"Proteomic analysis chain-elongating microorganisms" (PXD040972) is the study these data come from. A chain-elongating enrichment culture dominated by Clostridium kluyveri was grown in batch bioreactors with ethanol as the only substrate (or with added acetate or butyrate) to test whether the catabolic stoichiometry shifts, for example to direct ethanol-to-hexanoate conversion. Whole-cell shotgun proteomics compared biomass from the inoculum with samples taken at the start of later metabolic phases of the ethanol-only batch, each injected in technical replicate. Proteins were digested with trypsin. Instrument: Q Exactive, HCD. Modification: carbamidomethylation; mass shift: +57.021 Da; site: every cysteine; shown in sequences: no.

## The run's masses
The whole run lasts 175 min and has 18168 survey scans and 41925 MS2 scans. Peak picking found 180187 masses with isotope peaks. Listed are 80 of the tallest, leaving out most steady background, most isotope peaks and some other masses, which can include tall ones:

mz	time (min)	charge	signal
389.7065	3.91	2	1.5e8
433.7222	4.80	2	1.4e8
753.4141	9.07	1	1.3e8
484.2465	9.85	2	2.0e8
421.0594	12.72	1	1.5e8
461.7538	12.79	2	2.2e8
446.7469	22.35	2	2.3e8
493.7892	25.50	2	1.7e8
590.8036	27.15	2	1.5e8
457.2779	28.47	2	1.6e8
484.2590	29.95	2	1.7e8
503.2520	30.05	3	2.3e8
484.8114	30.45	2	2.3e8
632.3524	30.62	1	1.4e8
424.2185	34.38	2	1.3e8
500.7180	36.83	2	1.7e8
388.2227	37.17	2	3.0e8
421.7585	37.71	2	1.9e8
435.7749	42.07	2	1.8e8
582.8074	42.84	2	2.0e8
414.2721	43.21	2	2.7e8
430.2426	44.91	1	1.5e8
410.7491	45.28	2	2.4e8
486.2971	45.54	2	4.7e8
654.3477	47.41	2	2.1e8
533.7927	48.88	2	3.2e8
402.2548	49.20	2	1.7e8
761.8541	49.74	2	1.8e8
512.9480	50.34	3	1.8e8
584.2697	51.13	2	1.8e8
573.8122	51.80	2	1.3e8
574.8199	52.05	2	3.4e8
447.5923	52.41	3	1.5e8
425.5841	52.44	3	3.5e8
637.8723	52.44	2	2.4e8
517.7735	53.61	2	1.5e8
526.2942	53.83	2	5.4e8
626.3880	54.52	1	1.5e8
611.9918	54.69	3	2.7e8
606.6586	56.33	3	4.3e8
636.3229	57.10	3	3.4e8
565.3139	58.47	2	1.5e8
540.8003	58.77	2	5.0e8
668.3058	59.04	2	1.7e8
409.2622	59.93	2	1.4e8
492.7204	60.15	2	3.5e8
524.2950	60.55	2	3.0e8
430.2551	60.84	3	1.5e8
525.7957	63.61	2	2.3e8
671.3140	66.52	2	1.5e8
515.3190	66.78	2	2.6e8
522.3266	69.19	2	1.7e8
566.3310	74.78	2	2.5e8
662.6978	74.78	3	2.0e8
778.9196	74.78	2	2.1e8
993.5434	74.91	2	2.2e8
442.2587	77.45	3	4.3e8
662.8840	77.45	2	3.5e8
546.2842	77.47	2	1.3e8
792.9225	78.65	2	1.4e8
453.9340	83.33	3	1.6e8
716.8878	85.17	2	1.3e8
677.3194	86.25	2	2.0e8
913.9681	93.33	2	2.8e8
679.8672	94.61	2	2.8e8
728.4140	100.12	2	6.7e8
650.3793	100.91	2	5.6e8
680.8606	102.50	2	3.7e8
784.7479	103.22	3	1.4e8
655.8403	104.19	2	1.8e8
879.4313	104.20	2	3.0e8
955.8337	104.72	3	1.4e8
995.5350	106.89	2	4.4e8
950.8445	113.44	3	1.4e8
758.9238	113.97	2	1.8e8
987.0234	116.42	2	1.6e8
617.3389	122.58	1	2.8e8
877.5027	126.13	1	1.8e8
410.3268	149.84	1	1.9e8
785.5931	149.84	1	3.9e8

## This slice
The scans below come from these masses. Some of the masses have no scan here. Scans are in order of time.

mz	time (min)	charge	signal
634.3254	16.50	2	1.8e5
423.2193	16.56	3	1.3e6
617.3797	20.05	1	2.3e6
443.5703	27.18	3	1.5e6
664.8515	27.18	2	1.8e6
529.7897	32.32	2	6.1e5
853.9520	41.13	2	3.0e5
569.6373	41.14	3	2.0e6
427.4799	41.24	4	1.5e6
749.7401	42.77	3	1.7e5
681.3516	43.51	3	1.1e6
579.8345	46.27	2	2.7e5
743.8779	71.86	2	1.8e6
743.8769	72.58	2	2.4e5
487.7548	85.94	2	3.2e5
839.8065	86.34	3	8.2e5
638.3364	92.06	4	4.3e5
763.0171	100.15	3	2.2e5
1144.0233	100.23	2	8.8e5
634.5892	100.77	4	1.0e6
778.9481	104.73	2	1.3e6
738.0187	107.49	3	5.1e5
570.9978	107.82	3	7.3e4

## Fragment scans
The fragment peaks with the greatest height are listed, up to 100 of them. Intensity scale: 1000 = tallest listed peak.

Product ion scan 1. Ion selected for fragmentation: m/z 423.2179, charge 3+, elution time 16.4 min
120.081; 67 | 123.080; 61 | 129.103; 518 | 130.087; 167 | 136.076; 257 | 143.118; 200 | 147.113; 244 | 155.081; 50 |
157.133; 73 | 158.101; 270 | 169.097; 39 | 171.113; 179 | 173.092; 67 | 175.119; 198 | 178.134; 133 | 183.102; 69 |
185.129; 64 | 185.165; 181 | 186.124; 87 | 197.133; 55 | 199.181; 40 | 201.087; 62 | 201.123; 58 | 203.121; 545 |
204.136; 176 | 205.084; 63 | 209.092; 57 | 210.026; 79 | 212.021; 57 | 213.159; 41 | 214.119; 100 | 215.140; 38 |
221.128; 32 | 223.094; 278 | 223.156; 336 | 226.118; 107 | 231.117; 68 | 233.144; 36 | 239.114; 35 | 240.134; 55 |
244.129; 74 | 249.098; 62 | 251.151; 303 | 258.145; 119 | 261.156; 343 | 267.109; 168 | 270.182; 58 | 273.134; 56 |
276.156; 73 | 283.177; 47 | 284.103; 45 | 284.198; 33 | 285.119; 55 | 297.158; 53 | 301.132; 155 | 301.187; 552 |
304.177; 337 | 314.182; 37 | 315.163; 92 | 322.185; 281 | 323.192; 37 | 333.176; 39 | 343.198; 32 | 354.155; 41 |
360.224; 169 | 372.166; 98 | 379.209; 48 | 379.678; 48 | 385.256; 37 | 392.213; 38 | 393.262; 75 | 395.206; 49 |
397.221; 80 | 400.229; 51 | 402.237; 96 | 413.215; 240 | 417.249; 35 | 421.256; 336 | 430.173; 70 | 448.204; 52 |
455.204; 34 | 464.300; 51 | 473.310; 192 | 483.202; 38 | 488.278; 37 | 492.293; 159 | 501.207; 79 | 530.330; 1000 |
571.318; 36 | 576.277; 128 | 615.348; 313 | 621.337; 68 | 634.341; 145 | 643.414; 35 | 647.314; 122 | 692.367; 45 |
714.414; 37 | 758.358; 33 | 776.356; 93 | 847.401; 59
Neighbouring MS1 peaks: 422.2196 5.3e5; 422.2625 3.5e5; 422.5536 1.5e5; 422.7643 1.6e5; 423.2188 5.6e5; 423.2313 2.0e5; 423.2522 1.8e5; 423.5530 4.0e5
Peptide call: HIAVAEAYHEK
Conf.: almost certain
Fragment assignments: 129.103 [y1-H2O]; 130.087 [y1-NH3]; 136.076 [imm Y]; 147.113 [y1]; 223.156 [a2]; 251.151 [b2]; 258.145 [y2-H2O]; 276.156 [y2]; 284.198 [int. IAV]; 304.177 [b3-H2O]; 322.185 [b3]; 372.166 [int. AYH]; 379.678 [y6-H2O++]; 393.262 [a4]; 395.206 [y3-H2O]; 413.215 [y3]; 421.256 [b4]; 430.173 [int. YHE]; 464.300 [a5]; 492.293 [b5]; 501.207 [int. EAYH]; 576.277 [y4]; 621.337 [b6]; 647.314 [y5]; 692.367 [b7]; 776.356 [y6]; 847.401 [y7]

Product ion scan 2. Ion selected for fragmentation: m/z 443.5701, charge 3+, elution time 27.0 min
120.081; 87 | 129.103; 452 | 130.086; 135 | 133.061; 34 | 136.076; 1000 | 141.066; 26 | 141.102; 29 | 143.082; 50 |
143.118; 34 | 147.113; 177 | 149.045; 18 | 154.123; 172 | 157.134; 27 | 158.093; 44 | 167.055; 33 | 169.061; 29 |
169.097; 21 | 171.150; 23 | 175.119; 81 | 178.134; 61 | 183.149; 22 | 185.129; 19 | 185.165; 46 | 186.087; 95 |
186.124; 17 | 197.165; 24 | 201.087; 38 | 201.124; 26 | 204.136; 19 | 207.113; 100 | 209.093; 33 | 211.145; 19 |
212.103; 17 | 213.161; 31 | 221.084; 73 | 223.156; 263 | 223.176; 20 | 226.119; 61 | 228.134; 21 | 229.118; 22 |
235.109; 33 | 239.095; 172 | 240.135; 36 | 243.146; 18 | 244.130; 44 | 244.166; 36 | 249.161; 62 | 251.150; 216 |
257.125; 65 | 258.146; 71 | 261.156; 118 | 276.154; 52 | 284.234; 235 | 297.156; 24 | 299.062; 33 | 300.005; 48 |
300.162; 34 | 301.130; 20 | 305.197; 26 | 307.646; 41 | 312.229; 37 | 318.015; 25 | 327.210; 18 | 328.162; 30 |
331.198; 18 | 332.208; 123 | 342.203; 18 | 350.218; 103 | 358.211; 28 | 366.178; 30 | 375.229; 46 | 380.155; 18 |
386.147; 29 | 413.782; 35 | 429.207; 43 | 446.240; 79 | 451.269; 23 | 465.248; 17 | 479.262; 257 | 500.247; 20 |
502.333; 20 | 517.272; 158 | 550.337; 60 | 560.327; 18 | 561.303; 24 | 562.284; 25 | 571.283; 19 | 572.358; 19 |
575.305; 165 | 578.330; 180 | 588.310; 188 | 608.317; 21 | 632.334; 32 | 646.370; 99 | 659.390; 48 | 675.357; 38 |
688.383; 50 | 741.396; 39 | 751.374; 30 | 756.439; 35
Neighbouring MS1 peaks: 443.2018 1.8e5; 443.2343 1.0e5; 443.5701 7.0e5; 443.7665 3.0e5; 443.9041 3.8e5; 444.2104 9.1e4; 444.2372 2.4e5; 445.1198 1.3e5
Peptide call: HIVEVYAANANK
Conf.: almost certain
Fragment assignments: 129.103 [y1-H2O]; 130.086 [y1-NH3]; 136.076 [imm Y]; 143.082 [int. AA]; 147.113 [y1]; 158.093 [int. AN-CO]; 185.165 [int. IV-CO]; 186.087 [int. AN]; 201.124 [int. VE-CO]; 207.113 [int. YA-CO]; 213.161 [int. IV]; 223.156 [a2]; 229.118 [int. VE]; 235.109 [int. YA]; 240.135 [b4++]; 243.146 [y2-H2O]; 244.130 [y2-NH3]; 251.150 [b2]; 257.125 [int. AAN]; 261.156 [y2]; 328.162 [int. AANA]; 332.208 [b3-H2O]; 342.203 [int. IVE]; 350.218 [b3]; 429.207 [y4-NH3]; 446.240 [y4]; 451.269 [a4]; 479.262 [b4]; 500.247 [y5-NH3]; 517.272 [y5]; 550.337 [a5]; 571.283 [y6-NH3]; 578.330 [b5]; 588.310 [y6]; 741.396 [b6]; 751.374 [y7]

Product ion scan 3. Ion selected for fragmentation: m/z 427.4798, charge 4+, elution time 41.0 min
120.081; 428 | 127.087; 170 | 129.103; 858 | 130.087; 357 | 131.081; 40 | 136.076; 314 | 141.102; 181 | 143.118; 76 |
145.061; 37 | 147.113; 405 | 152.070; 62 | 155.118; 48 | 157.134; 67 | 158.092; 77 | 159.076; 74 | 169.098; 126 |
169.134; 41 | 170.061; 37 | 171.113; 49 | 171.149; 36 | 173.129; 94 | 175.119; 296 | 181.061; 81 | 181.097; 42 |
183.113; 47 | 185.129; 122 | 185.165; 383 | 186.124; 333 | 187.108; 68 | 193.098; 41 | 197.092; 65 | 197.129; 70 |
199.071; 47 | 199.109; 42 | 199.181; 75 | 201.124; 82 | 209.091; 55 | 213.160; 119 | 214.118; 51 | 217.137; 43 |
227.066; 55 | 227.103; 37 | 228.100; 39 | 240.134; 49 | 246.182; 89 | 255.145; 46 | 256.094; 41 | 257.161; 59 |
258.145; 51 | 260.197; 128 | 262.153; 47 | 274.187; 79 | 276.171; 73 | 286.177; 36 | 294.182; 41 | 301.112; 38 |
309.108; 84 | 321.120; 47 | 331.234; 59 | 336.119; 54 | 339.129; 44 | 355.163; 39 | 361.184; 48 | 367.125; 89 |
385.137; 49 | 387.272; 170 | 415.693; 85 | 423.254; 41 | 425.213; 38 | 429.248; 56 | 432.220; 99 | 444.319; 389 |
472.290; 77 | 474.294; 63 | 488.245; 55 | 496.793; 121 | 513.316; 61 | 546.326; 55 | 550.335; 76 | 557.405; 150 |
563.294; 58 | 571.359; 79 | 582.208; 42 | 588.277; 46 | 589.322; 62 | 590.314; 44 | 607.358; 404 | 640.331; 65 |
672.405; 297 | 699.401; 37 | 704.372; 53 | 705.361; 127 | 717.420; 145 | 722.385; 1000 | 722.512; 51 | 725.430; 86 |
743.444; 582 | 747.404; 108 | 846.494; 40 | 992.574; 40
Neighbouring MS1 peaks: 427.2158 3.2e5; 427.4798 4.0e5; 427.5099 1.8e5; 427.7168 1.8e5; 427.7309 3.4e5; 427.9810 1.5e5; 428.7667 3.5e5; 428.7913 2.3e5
Peptide call: NVEN[Deamidated]GTVFKKDEVVK
Conf.: highly likely
Fragment assignments: 120.081 [imm F]; 129.103 [y1-H2O]; 130.087 [y1-NH3]; 147.113 [y1]; 173.129 [y3++]; 186.124 [a2]; 197.092 [b2-NH3]; 214.118 [b2]; 240.134 [int. GTV-H2O]; 246.182 [y2]; 258.145 [int. GTV]; 423.254 [y7++]; 474.294 [y4]; 496.793 [y8++]; 546.326 [y9++]; 589.322 [y5]; 699.401 [y6-H2O]; 717.420 [y6]; 747.404 [y13++]; 992.574 [y8]

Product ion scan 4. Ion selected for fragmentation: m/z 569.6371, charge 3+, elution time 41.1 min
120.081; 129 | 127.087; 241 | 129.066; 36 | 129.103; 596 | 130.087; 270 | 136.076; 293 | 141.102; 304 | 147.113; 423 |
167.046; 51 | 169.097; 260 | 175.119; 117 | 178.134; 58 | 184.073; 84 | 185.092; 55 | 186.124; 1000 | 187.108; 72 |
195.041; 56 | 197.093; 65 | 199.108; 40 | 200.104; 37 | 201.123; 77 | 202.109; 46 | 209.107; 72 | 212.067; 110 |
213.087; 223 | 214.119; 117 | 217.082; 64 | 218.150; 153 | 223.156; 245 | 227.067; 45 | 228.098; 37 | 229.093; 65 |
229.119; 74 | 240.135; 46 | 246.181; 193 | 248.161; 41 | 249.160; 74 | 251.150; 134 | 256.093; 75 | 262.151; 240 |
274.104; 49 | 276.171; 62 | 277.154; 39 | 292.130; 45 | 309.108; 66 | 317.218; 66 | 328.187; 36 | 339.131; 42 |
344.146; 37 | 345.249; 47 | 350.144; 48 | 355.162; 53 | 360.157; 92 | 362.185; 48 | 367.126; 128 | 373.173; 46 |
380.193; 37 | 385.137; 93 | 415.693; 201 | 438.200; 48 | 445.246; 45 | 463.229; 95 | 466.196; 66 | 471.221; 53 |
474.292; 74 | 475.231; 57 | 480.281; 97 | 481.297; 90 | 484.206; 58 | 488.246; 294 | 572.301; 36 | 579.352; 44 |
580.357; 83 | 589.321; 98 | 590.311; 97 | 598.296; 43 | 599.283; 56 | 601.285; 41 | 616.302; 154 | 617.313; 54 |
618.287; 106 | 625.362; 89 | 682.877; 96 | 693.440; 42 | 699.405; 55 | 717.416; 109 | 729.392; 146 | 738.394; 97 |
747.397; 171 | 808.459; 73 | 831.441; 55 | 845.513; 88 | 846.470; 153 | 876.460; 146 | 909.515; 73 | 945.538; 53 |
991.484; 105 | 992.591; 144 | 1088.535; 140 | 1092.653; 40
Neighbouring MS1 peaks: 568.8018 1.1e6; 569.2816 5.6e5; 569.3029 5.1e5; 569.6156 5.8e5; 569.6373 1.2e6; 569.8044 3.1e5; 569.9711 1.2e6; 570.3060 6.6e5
Same neutral mass as scan 3, at another charge and at about the same time. Shared peaks include that scan's b2, y1, y2, y4, y5, y6 and y13++.
Peptide call: NVEN[Deamidated]GTVFKKDEVVK
Conf.: almost certain
Fragment assignments: 120.081 [imm F]; 129.103 [y1-H2O]; 130.087 [y1-NH3]; 147.113 [y1]; 186.124 [a2]; 197.093 [b2-NH3]; 214.119 [b2]; 246.181 [y2]; 256.093 [int. N[Deamidated]GT-H2O]; 274.104 [int. N[Deamidated]GT]; 328.187 [int. EVV]; 344.146 [int. VEN[Deamidated]]; 345.249 [y3]; 355.162 [int. KDE-H2O]; 373.173 [int. KDE]; 474.292 [y4]; 572.301 [y5-NH3]; 589.321 [y5]; 617.313 [b11++]; 625.362 [y11++]; 682.877 [y12++]; 699.405 [y6-H2O]; 717.416 [y6]; 738.394 [y13-H2O++]; 747.397 [y13++]; 845.513 [y7]

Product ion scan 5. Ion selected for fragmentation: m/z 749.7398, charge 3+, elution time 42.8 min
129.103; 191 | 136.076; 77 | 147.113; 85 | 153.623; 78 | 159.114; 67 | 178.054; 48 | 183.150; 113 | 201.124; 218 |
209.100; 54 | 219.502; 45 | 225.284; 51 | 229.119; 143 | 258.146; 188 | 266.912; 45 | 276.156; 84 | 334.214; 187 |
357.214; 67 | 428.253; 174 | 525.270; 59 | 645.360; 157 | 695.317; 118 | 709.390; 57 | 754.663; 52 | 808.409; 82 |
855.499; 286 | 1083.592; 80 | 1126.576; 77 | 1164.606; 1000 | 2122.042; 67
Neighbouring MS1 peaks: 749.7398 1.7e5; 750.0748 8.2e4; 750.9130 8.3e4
Peptide call: KKLDELQEVWGVEPAQLHK
Conf.: about even
Fragment assignments: 129.103 [b2++]; 147.113 [y1]; 201.124 [int. LD-CO]; 229.119 [int. LD]; 357.214 [int. KLD]; 428.253 [b7++]; 855.499 [b7]; 1083.592 [b9]; 1164.606 [y10]

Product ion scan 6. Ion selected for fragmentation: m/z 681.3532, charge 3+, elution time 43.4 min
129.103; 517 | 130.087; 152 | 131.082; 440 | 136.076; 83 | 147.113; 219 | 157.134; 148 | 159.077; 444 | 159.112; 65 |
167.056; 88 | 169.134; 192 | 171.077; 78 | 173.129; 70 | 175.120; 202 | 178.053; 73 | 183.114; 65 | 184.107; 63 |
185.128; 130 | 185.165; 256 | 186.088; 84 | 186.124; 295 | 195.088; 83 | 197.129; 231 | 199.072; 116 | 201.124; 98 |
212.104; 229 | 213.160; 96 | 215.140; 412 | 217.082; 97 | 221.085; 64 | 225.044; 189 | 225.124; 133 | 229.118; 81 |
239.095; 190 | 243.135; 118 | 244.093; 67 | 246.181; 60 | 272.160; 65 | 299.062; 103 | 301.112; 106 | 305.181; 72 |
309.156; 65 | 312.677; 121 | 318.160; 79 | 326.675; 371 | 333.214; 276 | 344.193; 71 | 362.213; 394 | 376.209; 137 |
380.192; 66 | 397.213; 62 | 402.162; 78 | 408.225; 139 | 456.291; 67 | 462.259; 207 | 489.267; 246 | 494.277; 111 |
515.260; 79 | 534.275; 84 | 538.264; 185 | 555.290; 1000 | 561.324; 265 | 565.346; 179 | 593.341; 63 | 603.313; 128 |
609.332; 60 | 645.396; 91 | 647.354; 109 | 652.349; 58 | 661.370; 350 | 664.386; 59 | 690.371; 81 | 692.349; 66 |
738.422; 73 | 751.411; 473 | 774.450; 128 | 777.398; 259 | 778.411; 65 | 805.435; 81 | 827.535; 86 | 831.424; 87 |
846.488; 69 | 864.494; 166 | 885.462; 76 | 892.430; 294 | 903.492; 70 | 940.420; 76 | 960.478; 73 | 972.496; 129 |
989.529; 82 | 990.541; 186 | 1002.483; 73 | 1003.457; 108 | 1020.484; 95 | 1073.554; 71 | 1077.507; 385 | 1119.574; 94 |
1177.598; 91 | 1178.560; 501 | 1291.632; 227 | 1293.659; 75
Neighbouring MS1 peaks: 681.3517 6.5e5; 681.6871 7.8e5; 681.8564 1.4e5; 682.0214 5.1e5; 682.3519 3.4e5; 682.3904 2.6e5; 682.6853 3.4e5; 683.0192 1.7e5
Peptide call: no confident match

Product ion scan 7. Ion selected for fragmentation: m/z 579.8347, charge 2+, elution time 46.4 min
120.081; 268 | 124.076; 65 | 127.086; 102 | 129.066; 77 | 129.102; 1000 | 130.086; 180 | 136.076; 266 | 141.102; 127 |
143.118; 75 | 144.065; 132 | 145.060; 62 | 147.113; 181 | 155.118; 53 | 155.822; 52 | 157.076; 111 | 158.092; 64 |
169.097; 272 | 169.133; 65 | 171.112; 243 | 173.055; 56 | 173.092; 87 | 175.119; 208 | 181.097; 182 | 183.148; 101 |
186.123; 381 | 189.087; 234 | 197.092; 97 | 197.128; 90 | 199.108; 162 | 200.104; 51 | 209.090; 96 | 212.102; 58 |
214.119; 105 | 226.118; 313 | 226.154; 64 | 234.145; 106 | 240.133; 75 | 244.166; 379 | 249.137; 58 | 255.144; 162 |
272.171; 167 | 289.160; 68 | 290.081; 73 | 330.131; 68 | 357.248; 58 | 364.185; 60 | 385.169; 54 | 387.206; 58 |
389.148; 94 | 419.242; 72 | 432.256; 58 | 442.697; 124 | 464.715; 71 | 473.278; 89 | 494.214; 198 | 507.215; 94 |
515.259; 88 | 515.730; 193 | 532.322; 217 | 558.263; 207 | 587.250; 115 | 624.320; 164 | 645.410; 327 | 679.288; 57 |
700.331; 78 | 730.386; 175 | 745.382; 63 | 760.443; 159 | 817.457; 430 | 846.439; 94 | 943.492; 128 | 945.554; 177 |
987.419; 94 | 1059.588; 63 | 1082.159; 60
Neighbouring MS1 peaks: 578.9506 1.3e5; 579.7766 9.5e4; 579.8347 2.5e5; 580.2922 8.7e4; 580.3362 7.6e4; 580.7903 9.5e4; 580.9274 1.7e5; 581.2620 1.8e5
Peptide call: VNKGDILFPR
Conf.: almost certain
Fragment assignments: 120.081 [imm F]; 158.092 [y1-NH3]; 175.119 [y1]; 186.123 [a2]; 197.092 [b2-NH3]; 214.119 [b2]; 255.144 [y2-NH3]; 272.171 [y2]; 419.242 [y3]; 473.278 [y8++]; 532.322 [y4]; 645.410 [y5]; 760.443 [y6]; 817.457 [y7]; 945.554 [y8]; 1059.588 [y9]

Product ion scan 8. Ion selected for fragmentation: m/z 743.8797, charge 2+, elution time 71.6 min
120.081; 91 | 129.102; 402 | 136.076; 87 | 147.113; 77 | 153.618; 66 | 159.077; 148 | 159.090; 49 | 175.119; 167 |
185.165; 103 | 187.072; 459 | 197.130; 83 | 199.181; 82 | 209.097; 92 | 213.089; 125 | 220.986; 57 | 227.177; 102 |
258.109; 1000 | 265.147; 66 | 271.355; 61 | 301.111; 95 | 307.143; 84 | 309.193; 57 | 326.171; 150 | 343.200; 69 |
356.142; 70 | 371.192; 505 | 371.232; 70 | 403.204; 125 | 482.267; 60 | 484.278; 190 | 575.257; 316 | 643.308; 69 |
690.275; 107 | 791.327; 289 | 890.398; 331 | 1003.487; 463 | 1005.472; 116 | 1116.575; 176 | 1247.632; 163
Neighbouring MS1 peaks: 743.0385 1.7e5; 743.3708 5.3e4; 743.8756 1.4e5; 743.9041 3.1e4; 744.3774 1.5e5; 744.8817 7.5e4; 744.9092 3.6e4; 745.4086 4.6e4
Peptide call: DAALILVTDGDNNR
Conf.: almost certain
Fragment assignments: 159.077 [a2]; 175.119 [y1]; 187.072 [b2]; 199.181 [int. LI-CO]; 227.177 [int. LI]; 258.109 [b3]; 343.200 [a4]; 371.192 [b4]; 403.204 [y3]; 484.278 [b5]; 575.257 [y5]; 690.275 [y6]; 791.327 [y7]; 890.398 [y8]; 1003.487 [y9]; 1116.575 [y10]

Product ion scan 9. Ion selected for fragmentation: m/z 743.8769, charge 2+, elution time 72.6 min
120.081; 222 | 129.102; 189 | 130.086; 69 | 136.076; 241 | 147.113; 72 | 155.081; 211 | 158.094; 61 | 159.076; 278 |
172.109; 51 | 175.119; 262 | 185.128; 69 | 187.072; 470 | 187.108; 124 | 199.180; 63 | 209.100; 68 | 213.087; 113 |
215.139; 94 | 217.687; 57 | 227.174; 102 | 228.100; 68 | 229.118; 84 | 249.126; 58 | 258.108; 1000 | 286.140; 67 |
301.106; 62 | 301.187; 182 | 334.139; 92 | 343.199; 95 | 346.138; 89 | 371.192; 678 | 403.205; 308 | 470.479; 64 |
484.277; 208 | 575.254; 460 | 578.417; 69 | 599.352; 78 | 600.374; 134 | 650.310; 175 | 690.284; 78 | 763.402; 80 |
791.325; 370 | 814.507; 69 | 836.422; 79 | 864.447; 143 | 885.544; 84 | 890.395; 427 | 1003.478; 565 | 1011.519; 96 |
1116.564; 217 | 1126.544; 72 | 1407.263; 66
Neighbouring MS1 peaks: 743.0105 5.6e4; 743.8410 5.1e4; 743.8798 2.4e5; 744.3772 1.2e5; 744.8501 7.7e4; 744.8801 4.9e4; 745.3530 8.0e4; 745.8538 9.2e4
The same precursor as scan 8. Recurring here: that scan's y1, y3, y5, y6, y7, y8, y9 and y10.
Peptide call: DAALILVTDGDNNR
Conf.: almost certain
Fragment assignments: 158.094 [y1-NH3]; 159.076 [a2]; 175.119 [y1]; 185.128 [int. AL]; 187.072 [b2]; 199.180 [int. LI-CO]; 227.174 [int. LI]; 258.108 [b3]; 343.199 [a4]; 371.192 [b4]; 403.205 [y3]; 484.277 [b5]; 575.254 [y5]; 690.284 [y6]; 791.325 [y7]; 890.395 [y8]; 1003.478 [y9]; 1116.564 [y10]

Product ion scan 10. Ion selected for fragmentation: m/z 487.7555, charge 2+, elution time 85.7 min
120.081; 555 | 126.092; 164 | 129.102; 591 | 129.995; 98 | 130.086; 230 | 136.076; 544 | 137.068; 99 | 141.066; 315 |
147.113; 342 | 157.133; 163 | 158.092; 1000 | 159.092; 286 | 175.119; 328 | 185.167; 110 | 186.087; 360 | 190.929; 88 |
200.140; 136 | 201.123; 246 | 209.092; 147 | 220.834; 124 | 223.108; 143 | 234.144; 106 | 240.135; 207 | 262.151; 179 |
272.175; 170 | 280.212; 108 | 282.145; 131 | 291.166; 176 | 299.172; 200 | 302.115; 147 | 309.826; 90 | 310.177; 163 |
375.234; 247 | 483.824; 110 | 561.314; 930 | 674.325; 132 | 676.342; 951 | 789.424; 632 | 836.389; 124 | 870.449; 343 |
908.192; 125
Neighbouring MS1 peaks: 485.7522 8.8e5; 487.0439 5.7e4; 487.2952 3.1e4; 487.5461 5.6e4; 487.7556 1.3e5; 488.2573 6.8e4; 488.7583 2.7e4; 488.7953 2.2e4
Peptide call: NALDWLSR
Conf.: almost certain
Fragment assignments: 158.092 [a2]; 159.092 [imm W]; 175.119 [y1]; 186.087 [b2]; 201.123 [int. LS]; 262.151 [y2]; 282.145 [b3-NH3]; 299.172 [b3]; 302.115 [int. DW]; 375.234 [y3]; 561.314 [y4]; 676.342 [y5]; 789.424 [y6]

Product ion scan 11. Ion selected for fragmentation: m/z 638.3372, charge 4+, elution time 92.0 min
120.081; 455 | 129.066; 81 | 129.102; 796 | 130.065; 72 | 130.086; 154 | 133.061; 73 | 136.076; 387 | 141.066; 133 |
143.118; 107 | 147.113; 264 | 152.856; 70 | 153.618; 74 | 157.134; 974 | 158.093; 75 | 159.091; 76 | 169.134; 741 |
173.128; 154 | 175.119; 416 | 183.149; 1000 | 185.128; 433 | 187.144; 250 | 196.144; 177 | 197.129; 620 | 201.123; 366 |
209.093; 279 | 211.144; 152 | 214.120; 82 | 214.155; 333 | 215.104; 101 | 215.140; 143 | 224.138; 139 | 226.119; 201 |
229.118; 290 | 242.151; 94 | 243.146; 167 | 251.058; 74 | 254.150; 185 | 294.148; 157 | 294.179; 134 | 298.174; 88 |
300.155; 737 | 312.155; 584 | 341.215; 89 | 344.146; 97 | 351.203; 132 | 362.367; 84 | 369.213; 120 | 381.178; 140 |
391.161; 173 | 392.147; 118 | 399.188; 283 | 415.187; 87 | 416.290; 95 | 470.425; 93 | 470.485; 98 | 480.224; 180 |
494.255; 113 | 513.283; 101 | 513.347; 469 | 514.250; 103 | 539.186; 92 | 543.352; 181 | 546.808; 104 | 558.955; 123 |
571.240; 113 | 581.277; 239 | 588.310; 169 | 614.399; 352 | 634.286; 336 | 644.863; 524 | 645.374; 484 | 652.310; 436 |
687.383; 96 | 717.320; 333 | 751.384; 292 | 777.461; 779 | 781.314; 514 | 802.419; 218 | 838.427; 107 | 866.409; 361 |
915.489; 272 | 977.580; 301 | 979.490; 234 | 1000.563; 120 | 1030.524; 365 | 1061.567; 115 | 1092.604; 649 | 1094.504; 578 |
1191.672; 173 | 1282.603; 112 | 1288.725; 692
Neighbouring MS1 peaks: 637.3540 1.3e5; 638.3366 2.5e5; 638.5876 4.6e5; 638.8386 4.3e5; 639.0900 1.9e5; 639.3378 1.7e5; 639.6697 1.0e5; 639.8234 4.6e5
Peptide call: NKFEDM[Oxidation]PIGTIPVDSIYTPIKR
Conf.: almost certain
Fragment assignments: 120.081 [imm F]; 136.076 [imm Y]; 158.093 [y1-NH3]; 175.119 [y1]; 226.119 [b2-NH3]; 243.146 [b2]; 312.155 [int. PVD]; 369.213 [int. PIGT]; 391.161 [b6++]; 392.147 [int. FED]; 399.188 [int. PVDS]; 416.290 [y3]; 513.347 [y4]; 546.808 [y9++]; 614.399 [y5]; 634.286 [b5]; 644.863 [y11++]; 717.320 [b6-CH4SO]; 777.461 [y6]; 781.314 [b6]; 977.580 [y8]; 1092.604 [y9]; 1191.672 [y10]; 1288.725 [y11]

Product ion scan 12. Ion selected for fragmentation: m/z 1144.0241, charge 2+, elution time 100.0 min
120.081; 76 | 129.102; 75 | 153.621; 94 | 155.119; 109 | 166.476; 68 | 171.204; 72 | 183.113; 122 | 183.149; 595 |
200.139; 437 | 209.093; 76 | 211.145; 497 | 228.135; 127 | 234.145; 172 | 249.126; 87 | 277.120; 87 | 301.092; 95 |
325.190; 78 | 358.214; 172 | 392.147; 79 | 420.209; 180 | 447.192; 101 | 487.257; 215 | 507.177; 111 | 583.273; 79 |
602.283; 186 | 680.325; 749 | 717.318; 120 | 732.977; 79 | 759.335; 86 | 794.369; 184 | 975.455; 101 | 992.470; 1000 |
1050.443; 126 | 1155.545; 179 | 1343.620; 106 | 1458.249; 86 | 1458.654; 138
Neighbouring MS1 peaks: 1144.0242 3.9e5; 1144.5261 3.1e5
Peptide call: NIPIFEDDSTYPTNPYGESK
Conf.: almost certain
Fragment assignments: 120.081 [imm F]; 129.102 [y1-H2O]; 183.149 [int. IP-CO]; 200.139 [a2]; 211.145 [int. IP]; 228.135 [b2]; 234.145 [y2]; 249.126 [int. FE-CO]; 277.120 [int. FE]; 325.190 [b3]; 358.214 [int. PIF]; 392.147 [int. FED]; 420.209 [y4]; 447.192 [int. PYGE]; 487.257 [int. PIFE]; 507.177 [int. FEDD]; 583.273 [y5]; 602.283 [int. PIFED]; 680.325 [y6]; 794.369 [y7]; 992.470 [y9]; 1155.545 [y10]; 1343.620 [y12]; 1458.654 [y13]

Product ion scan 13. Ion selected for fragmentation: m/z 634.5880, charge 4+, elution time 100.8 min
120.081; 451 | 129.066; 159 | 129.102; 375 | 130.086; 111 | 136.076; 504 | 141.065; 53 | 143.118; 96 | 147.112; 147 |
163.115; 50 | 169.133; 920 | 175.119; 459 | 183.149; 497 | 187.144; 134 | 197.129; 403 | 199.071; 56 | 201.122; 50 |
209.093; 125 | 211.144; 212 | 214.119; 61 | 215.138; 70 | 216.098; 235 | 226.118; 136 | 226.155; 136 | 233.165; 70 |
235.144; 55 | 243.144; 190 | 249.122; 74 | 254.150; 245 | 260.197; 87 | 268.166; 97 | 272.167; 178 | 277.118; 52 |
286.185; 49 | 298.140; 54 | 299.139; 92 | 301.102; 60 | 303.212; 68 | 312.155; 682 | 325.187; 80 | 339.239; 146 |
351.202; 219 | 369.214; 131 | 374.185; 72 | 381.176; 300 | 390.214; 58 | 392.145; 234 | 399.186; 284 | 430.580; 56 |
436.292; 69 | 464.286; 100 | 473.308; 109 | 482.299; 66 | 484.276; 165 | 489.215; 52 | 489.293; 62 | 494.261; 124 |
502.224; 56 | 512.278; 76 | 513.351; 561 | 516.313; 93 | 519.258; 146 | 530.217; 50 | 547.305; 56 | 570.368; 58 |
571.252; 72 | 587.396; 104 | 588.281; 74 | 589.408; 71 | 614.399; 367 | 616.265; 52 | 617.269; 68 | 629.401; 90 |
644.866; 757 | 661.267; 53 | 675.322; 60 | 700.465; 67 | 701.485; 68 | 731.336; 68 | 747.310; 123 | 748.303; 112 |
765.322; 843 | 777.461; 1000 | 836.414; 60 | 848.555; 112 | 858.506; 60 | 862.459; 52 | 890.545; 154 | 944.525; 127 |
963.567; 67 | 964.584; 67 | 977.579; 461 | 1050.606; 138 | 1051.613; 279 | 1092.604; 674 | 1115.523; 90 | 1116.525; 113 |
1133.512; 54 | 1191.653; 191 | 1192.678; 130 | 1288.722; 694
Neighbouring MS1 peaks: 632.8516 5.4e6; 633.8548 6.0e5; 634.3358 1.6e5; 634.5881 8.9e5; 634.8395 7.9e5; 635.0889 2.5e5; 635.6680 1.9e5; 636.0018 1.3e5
Peptide call: NKFEDMPIGTIPVDSIYTPIKR as its M+1 isotope
Conf.: almost certain
Fragment assignments: 120.081 [imm F]; 136.076 [imm Y]; 169.133 [int. PV-CO]; 175.119 [y1]; 183.149 [int. PI-CO]; 187.144 [int. TI-CO]; 197.129 [int. PV]; 201.122 [int. SI]; 211.144 [int. PI]; 215.138 [int. TI]; 226.118 [b2-NH3]; 243.144 [b2]; 249.122 [int. FE-CO]; 268.166 [int. PIG]; 277.118 [int. FE]; 286.185 [y2-NH3]; 303.212 [y2]; 312.155 [int. PVD]; 339.239 [int. PIK]; 369.214 [int. PIGT]; 390.214 [b3]; 392.145 [int. FED]; 399.186 [int. PVDS]; 482.299 [int. PIGTI]; 489.293 [y8++]; 502.224 [b4-NH3]; 513.351 [y4]; 519.258 [b4]; 614.399 [y5]; 616.265 [b5-H2O]; 617.269 [b5-H2O iso1]; 644.866 [y11++]; 747.310 [b6-H2O]; 748.303 [b6-NH3]; 765.322 [b6]; 777.461 [y6]; 890.545 [y7]; 977.579 [y8]; 1092.604 [y9]; 1115.523 [b10-H2O]; 1116.525 [b10-H2O iso1]; 1288.722 [y11]

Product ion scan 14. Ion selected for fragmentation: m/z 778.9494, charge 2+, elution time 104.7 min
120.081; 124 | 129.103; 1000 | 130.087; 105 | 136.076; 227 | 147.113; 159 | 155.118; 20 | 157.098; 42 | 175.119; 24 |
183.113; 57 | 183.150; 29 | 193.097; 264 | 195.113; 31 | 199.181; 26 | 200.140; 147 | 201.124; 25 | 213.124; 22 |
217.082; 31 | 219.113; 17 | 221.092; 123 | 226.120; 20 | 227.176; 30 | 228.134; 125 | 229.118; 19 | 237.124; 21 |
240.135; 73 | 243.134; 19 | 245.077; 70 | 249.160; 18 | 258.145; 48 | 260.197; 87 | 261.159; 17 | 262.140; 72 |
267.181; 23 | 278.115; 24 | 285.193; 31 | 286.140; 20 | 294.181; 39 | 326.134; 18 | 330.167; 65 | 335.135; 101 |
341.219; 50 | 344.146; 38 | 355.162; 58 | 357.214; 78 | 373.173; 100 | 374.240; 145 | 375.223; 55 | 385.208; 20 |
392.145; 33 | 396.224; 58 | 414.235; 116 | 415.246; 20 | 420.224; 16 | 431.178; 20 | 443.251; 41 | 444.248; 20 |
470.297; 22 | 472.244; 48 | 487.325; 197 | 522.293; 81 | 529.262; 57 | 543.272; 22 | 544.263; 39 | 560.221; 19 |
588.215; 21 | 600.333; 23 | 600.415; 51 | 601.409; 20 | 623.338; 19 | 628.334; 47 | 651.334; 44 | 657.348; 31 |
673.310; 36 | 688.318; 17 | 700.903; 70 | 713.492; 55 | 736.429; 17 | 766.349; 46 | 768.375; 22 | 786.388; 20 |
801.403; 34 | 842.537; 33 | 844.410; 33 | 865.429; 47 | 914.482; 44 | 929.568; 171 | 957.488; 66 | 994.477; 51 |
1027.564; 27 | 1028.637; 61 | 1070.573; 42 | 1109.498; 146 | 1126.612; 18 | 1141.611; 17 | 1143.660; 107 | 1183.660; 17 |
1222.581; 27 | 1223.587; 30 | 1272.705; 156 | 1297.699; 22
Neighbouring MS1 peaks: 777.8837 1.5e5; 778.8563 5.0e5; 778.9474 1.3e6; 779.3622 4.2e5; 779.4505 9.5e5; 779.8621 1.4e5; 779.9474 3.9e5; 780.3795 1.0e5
Peptide call: GVKEDVSELILNIK
Conf.: almost certain
Fragment assignments: 129.103 [a2]; 130.087 [y1-NH3]; 147.113 [y1]; 157.098 [b2]; 199.181 [int. LI-CO]; 200.140 [int. LN-CO]; 217.082 [int. SE]; 227.176 [int. LI]; 228.134 [int. LN]; 240.135 [int. KE-H2O]; 243.134 [int. EL]; 245.077 [int. ED]; 258.145 [int. KE]; 260.197 [y2]; 267.181 [b3-H2O]; 285.193 [b3]; 326.134 [int. EDV-H2O]; 330.167 [int. SEL]; 341.219 [int. ILN]; 344.146 [int. EDV]; 355.162 [int. KED-H2O]; 357.214 [y3-NH3]; 373.173 [int. KED]; 374.240 [y3]; 396.224 [b4-H2O]; 414.235 [b4]; 431.178 [int. EDVS]; 443.251 [int. SELI]; 470.297 [y4-NH3]; 472.244 [int. VKED]; 487.325 [y4]; 529.262 [b5]; 600.333 [a6]; 628.334 [b6]; 700.903 [y12++]; 713.492 [y6]; 842.537 [y7]; 844.410 [b8]; 929.568 [y8]; 957.488 [b9]; 1028.637 [y9]; 1070.573 [b10]; 1143.660 [y10]; 1183.660 [b11]; 1272.705 [y11]; 1297.699 [b12]

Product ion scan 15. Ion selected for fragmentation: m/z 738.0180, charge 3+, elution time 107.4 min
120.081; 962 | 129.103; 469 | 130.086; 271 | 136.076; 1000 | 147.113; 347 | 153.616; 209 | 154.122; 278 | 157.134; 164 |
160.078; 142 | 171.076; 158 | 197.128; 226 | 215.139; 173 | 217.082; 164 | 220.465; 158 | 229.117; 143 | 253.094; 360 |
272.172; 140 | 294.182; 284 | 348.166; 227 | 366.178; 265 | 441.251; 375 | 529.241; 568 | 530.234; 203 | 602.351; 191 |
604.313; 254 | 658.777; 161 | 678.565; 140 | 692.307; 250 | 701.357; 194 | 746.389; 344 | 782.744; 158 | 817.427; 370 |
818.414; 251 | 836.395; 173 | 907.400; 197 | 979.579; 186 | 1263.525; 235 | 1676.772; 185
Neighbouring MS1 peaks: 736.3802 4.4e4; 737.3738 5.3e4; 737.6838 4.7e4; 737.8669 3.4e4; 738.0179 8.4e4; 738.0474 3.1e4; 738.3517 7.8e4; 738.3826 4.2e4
Peptide call: HDIYYNTTDGTLAAAYFFK as its M+1 isotope
Conf.: almost certain
Fragment assignments: 120.081 [imm F]; 129.103 [y1-H2O]; 130.086 [y1-NH3]; 136.076 [imm Y]; 147.113 [y1]; 197.128 [int. TL-H2O]; 215.139 [int. TL]; 217.082 [int. TD]; 229.117 [int. DI]; 253.094 [b2]; 294.182 [y2]; 348.166 [b3-H2O]; 366.178 [b3]; 441.251 [y3]; 529.241 [b4]; 604.313 [y4]; 692.307 [b5]; 746.389 [y6]; 817.427 [y7]; 907.400 [b7]; 1263.525 [b11-H2O]

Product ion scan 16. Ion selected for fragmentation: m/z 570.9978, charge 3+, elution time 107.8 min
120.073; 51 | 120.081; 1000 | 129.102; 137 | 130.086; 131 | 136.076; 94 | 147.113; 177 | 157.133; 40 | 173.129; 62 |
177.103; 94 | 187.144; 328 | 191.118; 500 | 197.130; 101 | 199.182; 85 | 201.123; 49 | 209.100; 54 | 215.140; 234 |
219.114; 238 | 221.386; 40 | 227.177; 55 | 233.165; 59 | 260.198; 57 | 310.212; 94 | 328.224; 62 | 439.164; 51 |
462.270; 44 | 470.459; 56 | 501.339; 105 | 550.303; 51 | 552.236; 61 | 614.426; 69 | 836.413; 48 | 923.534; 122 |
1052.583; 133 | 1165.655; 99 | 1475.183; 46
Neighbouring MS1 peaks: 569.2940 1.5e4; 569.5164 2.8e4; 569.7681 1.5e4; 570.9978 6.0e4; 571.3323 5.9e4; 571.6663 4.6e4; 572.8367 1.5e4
Peptide call: AFITILEGHDIALGIK
Conf.: almost certain
Fragment assignments: 120.081 [imm F]; 129.102 [y1-H2O]; 130.086 [y1-NH3]; 147.113 [y1]; 187.144 [int. IT-CO]; 191.118 [a2]; 197.130 [int. IT-H2O]; 199.182 [int. IL-CO]; 215.140 [int. IT]; 219.114 [b2]; 227.177 [int. IL]; 260.198 [y2]; 310.212 [int. ITI-H2O]; 328.224 [int. ITI]; 462.270 [y9++]; 501.339 [y5]; 614.426 [y6]; 923.534 [y9]; 1052.583 [y10]; 1165.655 [y11]

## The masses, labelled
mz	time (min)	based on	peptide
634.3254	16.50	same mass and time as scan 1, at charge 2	HIAVAEAYHEK
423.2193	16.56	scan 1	HIAVAEAYHEK
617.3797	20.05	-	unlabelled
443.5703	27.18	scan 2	HIVEVYAANANK
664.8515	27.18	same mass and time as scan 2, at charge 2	HIVEVYAANANK
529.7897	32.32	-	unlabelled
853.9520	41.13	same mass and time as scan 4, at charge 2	NVEN[Deamidated]GTVFKKDEVVK
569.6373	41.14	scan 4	NVEN[Deamidated]GTVFKKDEVVK
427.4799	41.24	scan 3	NVEN[Deamidated]GTVFKKDEVVK
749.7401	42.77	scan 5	KKLDELQEVWGVEPAQLHK (uncertain)
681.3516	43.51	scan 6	unlabelled
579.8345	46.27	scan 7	VNKGDILFPR
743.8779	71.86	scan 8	DAALILVTDGDNNR
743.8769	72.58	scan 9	DAALILVTDGDNNR
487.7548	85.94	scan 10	NALDWLSR
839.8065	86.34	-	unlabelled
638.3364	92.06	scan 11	NKFEDM[Oxidation]PIGTIPVDSIYTPIKR
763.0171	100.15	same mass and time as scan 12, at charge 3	NIPIFEDDSTYPTNPYGESK
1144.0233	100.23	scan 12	NIPIFEDDSTYPTNPYGESK
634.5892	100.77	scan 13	NKFEDMPIGTIPVDSIYTPIKR as its M+1 isotope
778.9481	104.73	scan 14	GVKEDVSELILNIK
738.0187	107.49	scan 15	HDIYYNTTDGTLAAAYFFK as its M+1 isotope
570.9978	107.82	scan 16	AFITILEGHDIALGIK